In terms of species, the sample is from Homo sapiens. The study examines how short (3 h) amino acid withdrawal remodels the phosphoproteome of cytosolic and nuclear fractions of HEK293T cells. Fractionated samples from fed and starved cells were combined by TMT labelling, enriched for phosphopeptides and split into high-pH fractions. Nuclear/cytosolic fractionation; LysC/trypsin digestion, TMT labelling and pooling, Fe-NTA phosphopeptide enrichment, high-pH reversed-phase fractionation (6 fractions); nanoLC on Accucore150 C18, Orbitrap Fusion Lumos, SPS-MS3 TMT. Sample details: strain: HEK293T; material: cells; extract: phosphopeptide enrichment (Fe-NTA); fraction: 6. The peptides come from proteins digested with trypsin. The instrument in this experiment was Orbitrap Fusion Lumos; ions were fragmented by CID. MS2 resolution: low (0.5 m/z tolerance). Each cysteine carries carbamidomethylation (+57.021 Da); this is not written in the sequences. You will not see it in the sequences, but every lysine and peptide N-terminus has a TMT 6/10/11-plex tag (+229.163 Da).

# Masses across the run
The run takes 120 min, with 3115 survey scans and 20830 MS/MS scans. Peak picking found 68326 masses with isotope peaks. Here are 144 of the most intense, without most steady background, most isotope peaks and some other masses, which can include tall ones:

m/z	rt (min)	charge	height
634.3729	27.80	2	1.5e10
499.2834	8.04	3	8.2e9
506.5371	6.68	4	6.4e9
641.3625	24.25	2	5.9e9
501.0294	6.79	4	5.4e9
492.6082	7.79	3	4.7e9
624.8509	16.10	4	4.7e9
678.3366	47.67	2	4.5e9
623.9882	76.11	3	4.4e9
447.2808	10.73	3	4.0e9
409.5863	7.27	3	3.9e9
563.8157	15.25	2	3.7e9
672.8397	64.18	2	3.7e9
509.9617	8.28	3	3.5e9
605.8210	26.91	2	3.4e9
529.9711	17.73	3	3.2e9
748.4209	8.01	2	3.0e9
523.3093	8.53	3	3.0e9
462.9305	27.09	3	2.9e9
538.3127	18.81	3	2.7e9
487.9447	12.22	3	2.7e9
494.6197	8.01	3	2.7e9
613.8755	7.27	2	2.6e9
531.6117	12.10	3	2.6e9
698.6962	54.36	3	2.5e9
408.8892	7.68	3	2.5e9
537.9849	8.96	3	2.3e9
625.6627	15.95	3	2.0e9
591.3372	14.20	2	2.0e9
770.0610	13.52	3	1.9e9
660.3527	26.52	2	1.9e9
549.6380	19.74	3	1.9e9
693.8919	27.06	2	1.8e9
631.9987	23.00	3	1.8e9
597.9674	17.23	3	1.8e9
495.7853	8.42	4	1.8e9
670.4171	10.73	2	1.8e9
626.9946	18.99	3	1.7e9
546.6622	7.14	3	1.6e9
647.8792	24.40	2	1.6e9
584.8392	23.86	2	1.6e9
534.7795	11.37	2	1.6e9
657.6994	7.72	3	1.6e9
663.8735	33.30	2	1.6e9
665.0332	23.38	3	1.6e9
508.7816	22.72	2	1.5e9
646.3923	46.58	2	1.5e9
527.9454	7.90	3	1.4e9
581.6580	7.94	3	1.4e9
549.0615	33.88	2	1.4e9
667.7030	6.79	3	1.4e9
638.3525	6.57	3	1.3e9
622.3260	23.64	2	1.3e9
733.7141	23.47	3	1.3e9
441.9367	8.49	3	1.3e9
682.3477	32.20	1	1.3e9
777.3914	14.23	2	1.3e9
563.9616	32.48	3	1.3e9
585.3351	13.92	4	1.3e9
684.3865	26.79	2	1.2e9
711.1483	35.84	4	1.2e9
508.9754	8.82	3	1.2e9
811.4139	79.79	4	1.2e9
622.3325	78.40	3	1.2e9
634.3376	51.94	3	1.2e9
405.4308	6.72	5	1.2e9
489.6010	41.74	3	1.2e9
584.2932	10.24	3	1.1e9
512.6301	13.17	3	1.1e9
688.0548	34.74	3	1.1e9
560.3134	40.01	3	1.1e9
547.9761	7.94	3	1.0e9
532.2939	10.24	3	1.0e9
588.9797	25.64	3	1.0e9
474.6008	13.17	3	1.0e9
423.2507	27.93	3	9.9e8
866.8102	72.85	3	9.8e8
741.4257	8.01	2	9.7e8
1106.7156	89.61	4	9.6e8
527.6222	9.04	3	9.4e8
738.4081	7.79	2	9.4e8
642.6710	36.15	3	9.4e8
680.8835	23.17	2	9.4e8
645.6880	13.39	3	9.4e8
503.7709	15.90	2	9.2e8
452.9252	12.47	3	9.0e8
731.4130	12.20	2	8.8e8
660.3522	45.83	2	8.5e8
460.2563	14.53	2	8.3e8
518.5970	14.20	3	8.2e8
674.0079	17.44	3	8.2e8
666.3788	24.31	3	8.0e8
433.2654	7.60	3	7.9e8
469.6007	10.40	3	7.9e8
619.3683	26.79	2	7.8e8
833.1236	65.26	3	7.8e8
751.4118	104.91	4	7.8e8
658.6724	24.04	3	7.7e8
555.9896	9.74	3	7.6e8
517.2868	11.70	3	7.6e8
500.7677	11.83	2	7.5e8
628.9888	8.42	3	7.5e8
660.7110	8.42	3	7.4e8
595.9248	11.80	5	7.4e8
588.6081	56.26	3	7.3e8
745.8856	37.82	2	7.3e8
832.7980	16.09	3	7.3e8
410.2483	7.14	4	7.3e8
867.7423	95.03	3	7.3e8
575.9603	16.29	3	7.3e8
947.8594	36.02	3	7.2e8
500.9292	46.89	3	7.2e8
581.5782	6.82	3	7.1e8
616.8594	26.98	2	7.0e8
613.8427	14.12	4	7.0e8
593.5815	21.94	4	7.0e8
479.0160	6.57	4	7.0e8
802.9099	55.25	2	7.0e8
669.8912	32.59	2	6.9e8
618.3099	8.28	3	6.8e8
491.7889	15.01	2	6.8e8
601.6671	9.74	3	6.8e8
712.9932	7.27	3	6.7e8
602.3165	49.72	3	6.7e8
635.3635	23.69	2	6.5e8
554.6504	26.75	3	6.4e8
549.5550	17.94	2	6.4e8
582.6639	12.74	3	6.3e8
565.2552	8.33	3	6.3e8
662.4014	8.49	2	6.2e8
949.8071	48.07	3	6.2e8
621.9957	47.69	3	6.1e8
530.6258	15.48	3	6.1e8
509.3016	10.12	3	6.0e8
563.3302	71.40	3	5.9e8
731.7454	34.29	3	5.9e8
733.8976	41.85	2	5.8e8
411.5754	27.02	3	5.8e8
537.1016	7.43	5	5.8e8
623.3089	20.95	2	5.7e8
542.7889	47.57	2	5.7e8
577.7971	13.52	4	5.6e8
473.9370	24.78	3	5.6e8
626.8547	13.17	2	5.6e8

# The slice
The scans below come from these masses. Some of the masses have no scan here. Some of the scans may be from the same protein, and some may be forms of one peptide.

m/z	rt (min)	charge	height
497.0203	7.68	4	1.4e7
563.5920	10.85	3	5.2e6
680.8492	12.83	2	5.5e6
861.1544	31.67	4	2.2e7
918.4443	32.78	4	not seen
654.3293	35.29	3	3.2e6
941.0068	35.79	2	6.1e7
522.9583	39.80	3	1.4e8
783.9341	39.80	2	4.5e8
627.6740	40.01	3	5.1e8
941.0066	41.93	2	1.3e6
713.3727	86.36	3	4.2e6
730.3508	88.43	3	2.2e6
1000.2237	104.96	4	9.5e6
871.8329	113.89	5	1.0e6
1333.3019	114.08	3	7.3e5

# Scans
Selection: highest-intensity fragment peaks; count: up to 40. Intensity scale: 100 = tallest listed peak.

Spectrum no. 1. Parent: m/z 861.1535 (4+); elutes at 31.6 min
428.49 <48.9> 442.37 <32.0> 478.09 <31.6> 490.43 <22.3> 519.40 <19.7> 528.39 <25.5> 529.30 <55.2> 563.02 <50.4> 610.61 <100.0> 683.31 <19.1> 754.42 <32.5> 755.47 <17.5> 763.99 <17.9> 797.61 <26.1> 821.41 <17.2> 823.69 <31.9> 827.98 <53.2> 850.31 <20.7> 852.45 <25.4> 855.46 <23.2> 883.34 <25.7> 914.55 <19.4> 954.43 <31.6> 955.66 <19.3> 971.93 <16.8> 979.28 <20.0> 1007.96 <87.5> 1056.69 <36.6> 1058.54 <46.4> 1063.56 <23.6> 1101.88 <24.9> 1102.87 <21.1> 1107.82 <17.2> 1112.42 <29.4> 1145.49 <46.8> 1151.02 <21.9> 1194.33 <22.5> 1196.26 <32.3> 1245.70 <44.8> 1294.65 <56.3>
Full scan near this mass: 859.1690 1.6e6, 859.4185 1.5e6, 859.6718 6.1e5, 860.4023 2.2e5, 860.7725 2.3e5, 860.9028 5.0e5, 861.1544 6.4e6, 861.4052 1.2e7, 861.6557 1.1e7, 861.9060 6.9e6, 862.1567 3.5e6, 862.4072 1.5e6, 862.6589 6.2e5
Best candidate: VAEPGAEATSSTGEES[Phospho]GSEHPPAVPMHNK (confidence 0.45); else VAEPGAEATSSTGEESGS[Phospho]EHPPAVPMHNK (confidence 0.40)
Assignments (best match): 428.49 y5^2, 442.37 b7^2, 528.39 b9^2, 529.30 b3, 683.31 b5, 754.42 b6, 755.47 b6+i, 823.69 b15^2, 855.46 y5, 883.34 b7, 914.55 y15-98^2 or y24-18^3, 954.43 b8 or y6, 971.93 y26^3, 979.28 b18^2 or y16-98^2, 1056.69 y17^2, 1112.42 b20^2, 1194.33 y20^2

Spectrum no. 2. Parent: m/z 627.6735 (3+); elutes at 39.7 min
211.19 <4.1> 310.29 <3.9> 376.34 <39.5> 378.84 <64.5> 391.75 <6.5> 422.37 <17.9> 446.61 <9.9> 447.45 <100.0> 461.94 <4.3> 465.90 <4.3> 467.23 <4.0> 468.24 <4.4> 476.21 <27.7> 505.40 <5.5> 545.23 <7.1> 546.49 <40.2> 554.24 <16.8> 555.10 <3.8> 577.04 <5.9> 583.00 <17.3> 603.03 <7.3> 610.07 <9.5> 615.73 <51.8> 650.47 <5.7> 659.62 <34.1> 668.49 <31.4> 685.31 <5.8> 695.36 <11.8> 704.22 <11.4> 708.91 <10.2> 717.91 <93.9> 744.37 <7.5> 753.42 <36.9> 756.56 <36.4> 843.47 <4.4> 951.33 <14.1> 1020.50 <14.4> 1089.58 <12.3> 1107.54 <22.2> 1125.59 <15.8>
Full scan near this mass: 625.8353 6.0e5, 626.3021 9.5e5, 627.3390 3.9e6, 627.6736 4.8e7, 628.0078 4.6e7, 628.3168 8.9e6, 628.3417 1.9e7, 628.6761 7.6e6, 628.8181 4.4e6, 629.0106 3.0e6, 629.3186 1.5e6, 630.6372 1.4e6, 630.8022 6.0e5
Best candidate: TPTSS[Phospho]PASSPLVAK (confidence 0.50); else T[Phospho]PTSSPASSPLVAK (confidence 0.20); else TPTS[Phospho]SPASSPLVAK (confidence 0.20); else TPT[Phospho]SSPASSPLVAK (confidence 0.10)
Assignments (best match): 376.34 y1, 378.84 y5^2, 422.37 y6^2, 447.45 y2, 465.90 y7^2, 467.23 b7-18^2, 476.21 b7^2, 546.49 y3, 554.24 b9-18^2, 603.03 b10-18^2, 659.62 y4, 668.49 b11^2, 685.31 b5-98, 704.22 b13-98^2, 708.91 b12-18^2, 717.91 b12^2, 744.37 b13-18^2, 753.42 b13^2, 756.56 y5, 1020.50 b8-18, 1107.54 b9-18, 1125.59 b9

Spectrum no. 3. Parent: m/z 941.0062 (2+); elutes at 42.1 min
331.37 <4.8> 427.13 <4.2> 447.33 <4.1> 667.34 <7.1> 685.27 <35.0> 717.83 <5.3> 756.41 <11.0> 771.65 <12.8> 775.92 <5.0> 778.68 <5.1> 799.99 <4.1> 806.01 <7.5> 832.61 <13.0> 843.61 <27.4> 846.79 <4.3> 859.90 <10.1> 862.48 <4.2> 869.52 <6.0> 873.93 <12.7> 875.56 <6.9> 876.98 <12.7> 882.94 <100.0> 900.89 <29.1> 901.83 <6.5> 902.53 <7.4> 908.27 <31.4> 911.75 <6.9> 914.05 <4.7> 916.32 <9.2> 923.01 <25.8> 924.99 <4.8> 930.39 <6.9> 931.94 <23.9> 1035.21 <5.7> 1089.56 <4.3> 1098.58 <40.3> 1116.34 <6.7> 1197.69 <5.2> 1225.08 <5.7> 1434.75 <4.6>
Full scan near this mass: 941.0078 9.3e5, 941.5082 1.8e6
Best candidate: TPTSS[Phospho]PASSPLVAK (confidence 0.60); else TPTS[Phospho]SPASSPLVAK (confidence 0.15); else TPT[Phospho]SSPASSPLVAK (confidence 0.10)
Assignments (best match): 331.37 b1, 447.33 y2, 685.27 b5-98, 756.41 y5, 775.92 y13^2, 843.61 y6, 862.48 b6-18, 930.39 y7, 931.94 precursor-18^2, 1098.58 y9, 1434.75 b12

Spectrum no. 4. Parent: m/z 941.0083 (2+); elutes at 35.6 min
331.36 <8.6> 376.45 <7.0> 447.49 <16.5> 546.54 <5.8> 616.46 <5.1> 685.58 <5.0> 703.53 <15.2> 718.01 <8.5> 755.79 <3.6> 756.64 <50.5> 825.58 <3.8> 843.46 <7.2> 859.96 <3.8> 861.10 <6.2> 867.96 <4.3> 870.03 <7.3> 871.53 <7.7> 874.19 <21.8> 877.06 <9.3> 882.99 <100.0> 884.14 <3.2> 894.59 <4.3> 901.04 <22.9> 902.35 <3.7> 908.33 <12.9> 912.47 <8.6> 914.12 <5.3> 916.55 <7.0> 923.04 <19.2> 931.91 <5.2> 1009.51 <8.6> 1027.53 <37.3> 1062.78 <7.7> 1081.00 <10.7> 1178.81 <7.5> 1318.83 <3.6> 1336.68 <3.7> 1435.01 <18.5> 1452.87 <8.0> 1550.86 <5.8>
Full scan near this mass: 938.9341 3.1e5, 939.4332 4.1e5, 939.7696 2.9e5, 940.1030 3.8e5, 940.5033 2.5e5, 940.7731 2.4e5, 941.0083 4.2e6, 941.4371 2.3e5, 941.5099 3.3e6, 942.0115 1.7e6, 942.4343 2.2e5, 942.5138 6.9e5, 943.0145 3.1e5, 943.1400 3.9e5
Best candidate: TPTSSPASS[Phospho]PLVAK (confidence 0.50); else TPTSSPAS[Phospho]SPLVAK (confidence 0.45)
Assignments (best match): 331.36 b1, 376.45 y1, 447.49 y2, 546.54 y3, 616.46 b4, 685.58 b5-18, 703.53 b5, 756.64 y5, 825.58 y6-98, 871.53 b7, 1027.53 b9-98, 1178.81 y9, 1318.83 b11-17, 1435.01 b12, 1452.87 y13-98, 1550.86 y13

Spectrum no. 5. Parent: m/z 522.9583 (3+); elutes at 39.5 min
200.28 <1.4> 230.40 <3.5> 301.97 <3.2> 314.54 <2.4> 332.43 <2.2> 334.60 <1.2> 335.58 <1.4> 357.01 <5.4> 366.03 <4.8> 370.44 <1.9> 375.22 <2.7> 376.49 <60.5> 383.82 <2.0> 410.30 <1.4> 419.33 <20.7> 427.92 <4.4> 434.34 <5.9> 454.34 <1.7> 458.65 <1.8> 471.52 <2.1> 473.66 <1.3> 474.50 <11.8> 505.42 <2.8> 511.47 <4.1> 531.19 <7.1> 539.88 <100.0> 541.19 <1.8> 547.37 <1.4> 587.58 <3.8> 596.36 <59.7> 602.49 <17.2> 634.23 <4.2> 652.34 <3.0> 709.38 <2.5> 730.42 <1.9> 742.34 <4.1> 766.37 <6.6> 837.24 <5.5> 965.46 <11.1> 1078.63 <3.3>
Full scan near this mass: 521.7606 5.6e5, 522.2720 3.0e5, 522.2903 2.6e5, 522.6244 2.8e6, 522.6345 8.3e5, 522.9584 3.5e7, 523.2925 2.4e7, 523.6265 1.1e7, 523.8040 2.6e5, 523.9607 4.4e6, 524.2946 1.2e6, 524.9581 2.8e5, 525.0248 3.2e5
Best candidate: GS[Phospho]PTGGAQLLK (confidence 0.98)
Assignments: 301.97 y3^2, 366.03 y4^2, 376.49 y1, 383.82 b6^2, 419.33 b7^2, 434.34 b8-98^2, 474.50 b8-18^2, 539.88 b9^2, 596.36 b10^2, 602.49 y3, 634.23 b4-18, 652.34 b4, 709.38 b5, 766.37 b6, 965.46 b8, 1078.63 b9

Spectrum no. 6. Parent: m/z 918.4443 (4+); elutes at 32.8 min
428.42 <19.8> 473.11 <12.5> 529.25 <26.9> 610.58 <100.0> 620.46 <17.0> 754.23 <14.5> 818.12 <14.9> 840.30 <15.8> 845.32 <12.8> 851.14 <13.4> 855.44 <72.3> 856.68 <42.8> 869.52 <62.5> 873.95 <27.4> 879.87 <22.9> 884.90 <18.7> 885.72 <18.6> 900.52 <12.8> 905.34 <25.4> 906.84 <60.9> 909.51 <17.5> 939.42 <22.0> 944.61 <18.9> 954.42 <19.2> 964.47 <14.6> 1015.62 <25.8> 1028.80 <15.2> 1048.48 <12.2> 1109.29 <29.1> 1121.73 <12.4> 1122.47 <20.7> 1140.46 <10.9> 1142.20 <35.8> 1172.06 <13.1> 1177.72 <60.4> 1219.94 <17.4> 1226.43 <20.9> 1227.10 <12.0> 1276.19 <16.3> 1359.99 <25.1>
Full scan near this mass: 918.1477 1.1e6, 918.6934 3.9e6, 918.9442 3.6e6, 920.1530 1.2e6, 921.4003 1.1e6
Best candidate: ARVAEPGAEATSSTGEESGS[Phospho]EHPPAVPMHNK isolated at M+2 (confidence 0.15); else ARVAEPGAEATSSTGEES[Phospho]GSEHPPAVPMHNK isolated at M+2 (confidence 0.15); else ARVAEPGAEATSS[Phospho]TGEESGSEHPPAVPMHNK isolated at M+2 (confidence 0.10); else ARVAEPGAEATS[Phospho]STGEESGSEHPPAVPMHNK isolated at M+2 (confidence 0.10)
Assignments (best match): 428.42 y5^2, 610.58 y9^2, 855.44 y5, 906.84 y25-98^3, 954.42 y6, 964.47 b8-17, 1122.47 y8

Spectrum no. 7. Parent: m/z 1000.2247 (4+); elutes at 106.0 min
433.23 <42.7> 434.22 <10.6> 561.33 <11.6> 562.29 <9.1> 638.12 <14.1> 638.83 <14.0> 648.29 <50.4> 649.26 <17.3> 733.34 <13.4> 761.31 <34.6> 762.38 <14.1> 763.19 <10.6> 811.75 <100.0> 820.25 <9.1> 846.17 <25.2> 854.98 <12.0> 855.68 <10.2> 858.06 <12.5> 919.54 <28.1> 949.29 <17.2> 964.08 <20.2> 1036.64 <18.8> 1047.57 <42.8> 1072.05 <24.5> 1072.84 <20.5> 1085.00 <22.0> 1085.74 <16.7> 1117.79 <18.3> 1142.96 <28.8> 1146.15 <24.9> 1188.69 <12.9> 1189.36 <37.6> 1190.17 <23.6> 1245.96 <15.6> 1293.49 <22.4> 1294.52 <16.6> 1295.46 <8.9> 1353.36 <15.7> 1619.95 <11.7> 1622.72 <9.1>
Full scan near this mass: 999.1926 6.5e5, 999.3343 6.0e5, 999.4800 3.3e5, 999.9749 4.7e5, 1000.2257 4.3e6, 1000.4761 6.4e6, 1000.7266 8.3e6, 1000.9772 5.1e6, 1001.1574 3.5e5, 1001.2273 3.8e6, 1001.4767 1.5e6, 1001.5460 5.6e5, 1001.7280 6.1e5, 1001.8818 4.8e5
Best candidate: FQDLSEGSSISQLSFAEDIS[Phospho]ADEDDQILSQGK (confidence 0.80)
Assignments: 433.23 y2, 434.22 y2+i, 561.33 y3, 648.29 y4, 649.26 y4+i, 733.34 b4, 761.31 y5, 762.38 y5+i, 820.25 b5, 854.98 b14^2, 858.06 y13^2, 949.29 b6, 964.08 b16^2, 1036.64 y16^2, 1072.05 y17^2, 1085.74 b18^2, 1142.96 b19^2, 1189.36 y19^2, 1245.96 y20^2, 1293.49 b10, 1294.52 b10+i, 1353.36 y22^2

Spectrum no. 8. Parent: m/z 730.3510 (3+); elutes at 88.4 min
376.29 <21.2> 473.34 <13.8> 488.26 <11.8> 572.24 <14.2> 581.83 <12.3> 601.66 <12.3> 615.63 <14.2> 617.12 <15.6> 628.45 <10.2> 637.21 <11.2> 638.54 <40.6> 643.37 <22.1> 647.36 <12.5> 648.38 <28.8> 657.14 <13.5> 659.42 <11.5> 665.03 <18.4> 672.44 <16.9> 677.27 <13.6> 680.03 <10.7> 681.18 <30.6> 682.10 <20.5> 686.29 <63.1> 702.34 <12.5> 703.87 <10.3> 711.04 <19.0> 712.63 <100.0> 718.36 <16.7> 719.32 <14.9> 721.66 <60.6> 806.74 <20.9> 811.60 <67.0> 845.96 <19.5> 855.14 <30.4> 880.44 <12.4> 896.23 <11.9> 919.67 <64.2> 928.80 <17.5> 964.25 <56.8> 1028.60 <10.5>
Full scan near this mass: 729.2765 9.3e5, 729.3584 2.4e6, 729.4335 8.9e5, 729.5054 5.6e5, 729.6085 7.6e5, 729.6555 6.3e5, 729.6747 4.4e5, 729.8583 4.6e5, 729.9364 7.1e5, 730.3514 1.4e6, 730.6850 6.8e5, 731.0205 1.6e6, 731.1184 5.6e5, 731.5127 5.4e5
Best candidate: FQDLSEGSSISQLSFAED (confidence 0.60)
Assignments: 488.26 b2-17, 581.83 b9-18^2, 638.54 b10-18^2, 647.36 b10^2, 681.18 y6, 811.60 b13^2, 845.96 b14-18^2, 855.14 b14^2, 896.23 y8, 919.67 b15-18^2, 928.80 b15^2, 964.25 b16^2, 1028.60 b17^2

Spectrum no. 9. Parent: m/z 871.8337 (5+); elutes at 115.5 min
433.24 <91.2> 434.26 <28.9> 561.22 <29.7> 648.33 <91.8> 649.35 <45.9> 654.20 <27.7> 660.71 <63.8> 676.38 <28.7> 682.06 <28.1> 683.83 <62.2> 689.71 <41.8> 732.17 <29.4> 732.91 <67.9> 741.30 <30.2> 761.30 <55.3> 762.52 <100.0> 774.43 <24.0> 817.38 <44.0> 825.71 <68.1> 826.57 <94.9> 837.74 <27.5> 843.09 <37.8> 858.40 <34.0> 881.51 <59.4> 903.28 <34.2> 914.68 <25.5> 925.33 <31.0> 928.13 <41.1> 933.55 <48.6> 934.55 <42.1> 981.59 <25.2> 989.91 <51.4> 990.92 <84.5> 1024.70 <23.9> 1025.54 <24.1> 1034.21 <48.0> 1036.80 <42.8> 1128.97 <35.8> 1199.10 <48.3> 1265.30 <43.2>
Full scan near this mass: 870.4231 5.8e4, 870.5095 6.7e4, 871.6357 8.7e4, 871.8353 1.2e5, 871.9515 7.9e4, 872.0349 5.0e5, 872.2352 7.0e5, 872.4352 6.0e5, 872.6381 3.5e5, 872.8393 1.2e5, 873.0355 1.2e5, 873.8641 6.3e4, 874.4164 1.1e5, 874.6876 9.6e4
Best candidate: KFQDLSEGSSISQLSFAEDIS[Phospho]ADEDDQILSQGK (confidence 0.35); else KFQDLSEGSSISQLS[Phospho]FAEDISADEDDQILSQGK (confidence 0.30); else KFQDLSEGSSIS[Phospho]QLSFAEDISADEDDQILSQGK (confidence 0.05); else KFQDLSEGSS[Phospho]ISQLSFAEDISADEDDQILSQGK (confidence 0.05)
Assignments (best match): 433.24 y2, 434.26 y2+i, 561.22 y3, 648.33 y4, 649.35 y4+i, 654.20 b7^2, 761.30 y5, 774.43 y12^2, 914.68 y14^2, 933.55 b13^2, 989.91 b14^2, 1024.70 b15-18^2, 1036.80 y16^2

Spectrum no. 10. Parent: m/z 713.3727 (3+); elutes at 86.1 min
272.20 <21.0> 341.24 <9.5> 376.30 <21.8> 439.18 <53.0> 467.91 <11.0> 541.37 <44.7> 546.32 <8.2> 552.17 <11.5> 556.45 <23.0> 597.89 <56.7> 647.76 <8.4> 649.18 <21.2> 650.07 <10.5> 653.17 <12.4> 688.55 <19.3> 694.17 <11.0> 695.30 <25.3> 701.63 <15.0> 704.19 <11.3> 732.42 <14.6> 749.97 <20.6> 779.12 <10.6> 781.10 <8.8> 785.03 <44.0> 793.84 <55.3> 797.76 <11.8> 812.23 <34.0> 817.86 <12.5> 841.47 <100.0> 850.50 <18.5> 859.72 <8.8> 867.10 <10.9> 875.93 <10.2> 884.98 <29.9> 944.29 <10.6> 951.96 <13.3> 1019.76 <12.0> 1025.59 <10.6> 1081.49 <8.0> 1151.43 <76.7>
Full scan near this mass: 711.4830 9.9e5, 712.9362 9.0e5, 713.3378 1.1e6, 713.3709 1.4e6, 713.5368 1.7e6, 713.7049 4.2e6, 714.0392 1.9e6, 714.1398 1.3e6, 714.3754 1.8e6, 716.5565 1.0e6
Best candidate: QSPPLSLEIYQTLS[Phospho]PR (confidence 0.99)
Assignments: 272.20 y2, 341.24 y3-98, 439.18 y3, 541.37 b8^2, 552.17 y4, 597.89 b9^2, 653.17 y5, 694.17 y11^2, 701.63 y12-98^2, 781.10 y6, 785.03 b12-18^2, 793.84 b12^2, 841.47 b13-18^2, 850.50 b13^2, 884.98 b14-98^2, 944.29 y7, 1081.49 b8

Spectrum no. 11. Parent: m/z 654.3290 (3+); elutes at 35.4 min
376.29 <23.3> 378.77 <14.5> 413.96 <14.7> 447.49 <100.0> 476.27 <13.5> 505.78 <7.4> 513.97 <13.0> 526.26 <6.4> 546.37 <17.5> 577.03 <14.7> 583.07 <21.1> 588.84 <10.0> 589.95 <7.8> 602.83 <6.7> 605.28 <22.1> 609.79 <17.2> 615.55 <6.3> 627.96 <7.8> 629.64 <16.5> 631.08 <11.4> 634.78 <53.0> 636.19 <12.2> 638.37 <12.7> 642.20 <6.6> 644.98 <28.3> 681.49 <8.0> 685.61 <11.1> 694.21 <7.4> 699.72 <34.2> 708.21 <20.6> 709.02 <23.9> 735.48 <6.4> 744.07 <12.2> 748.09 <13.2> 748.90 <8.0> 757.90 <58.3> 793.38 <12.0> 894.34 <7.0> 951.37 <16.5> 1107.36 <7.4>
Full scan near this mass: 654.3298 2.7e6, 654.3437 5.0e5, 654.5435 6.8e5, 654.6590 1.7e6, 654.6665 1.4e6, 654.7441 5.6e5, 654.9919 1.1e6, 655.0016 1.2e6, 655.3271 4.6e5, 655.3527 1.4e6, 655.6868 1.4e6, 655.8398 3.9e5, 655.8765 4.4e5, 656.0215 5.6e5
Best candidate: T[Phospho]PTSSPASS[Phospho]PLVAK (confidence 0.45); else TPTSS[Phospho]PASS[Phospho]PLVAK (confidence 0.25); else TPT[Phospho]SSPASS[Phospho]PLVAK (confidence 0.10); else TPTS[Phospho]SPASS[Phospho]PLVAK (confidence 0.10)
Assignments (best match): 376.29 y1, 378.77 y5^2, 447.49 y2, 476.27 b7^2, 505.78 y7^2, 546.37 y3, 602.83 b10-98^2, 627.96 y11-98^2, 699.72 b11-18^2, 708.21 b11^2, 709.02 b12-98^2, 757.90 b12^2, 793.38 b13^2, 951.37 b7, 1107.36 b9-98

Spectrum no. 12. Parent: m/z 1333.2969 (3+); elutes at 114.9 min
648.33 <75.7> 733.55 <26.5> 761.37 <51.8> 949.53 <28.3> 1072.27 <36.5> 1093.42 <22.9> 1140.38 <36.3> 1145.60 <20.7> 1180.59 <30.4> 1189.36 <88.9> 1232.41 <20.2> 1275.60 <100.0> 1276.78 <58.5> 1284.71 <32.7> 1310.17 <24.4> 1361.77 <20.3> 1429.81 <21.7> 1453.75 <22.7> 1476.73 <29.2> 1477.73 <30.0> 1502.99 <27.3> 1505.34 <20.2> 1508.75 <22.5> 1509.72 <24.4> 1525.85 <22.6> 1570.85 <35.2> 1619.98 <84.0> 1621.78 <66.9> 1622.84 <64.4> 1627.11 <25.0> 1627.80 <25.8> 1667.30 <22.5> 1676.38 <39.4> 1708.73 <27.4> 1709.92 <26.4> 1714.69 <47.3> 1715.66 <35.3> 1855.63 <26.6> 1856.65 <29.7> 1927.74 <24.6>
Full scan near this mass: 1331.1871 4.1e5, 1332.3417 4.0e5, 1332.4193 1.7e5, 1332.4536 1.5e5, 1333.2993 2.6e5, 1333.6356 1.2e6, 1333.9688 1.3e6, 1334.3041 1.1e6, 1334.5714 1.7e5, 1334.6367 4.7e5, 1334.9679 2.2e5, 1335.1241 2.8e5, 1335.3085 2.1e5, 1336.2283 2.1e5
Best candidate: FQDLSEGSSISQLSFAEDIS[Phospho]ADEDDQILSQGK (confidence 0.75); else FQDLSEGSSISQLS[Phospho]FAEDISADEDDQILSQGK (confidence 0.10)
Assignments (best match): 648.33 y4, 733.55 b4, 761.37 y5, 949.53 b6, 1072.27 y17^2, 1093.42 b8, 1145.60 y18^2, 1180.59 b9, 1189.36 y19^2, 1232.41 y9, 1275.60 b10-18, 1276.78 b10-18+i, 1361.77 y10, 1476.73 y11, 1477.73 y11+i, 1508.75 b12, 1509.72 b12+i, 1621.78 b13, 1622.84 b13+i, 1627.11 b28-98^2, 1708.73 b14, 1709.92 b14+i, 1714.69 y13, 1715.66 y13+i, 1855.63 b15, 1856.65 b15+i

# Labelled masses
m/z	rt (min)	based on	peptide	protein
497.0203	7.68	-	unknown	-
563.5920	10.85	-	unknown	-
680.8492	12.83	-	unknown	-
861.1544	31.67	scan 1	VAEPGAEATSSTGEES[Phospho]GSEHPPAVPMHNK (site uncertain)	RRP1B
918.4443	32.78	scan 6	ARVAEPGAEATSSTGEESGS[Phospho]EHPPAVPMHNK isolated at M+2 (only a guess)	RRP1B, if the peptide is right
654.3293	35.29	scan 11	T[Phospho]PTSSPASS[Phospho]PLVAK (site uncertain)	RRP1B
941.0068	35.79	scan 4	TPTSSPASS[Phospho]PLVAK (site uncertain)	RRP1B
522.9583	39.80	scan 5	GS[Phospho]PTGGAQLLK	RRP1B
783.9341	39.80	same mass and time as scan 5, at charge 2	GS[Phospho]PTGGAQLLK	RRP1B
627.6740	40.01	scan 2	TPTSS[Phospho]PASSPLVAK (site uncertain)	RRP1B
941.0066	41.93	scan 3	TPTSS[Phospho]PASSPLVAK (site uncertain)	RRP1B
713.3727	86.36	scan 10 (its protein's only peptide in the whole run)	QSPPLSLEIYQTLS[Phospho]PR	STIM2 (rests on one peptide)
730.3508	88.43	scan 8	FQDLSEGSSISQLSFAED (uncertain)	RRP1B, if the peptide is right
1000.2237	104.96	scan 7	FQDLSEGSSISQLSFAEDIS[Phospho]ADEDDQILSQGK (uncertain)	RRP1B, if the peptide is right
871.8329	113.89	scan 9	KFQDLSEGSSISQLSFAEDIS[Phospho]ADEDDQILSQGK (only a guess)	RRP1B, if the peptide is right
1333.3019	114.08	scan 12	FQDLSEGSSISQLSFAEDIS[Phospho]ADEDDQILSQGK (site uncertain)	RRP1B

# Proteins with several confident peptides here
- Scans 1, 2, 3, 4, 5, 11 and 12: 4 peptides of Ribosomal RNA processing protein 1 homolog B (RRP1B, Q14684). These scans cover residues 331-362, 443-471, 512-522 and 728-741 of its 758 residues. Scans 6, 7, 8 and 9 may belong here too.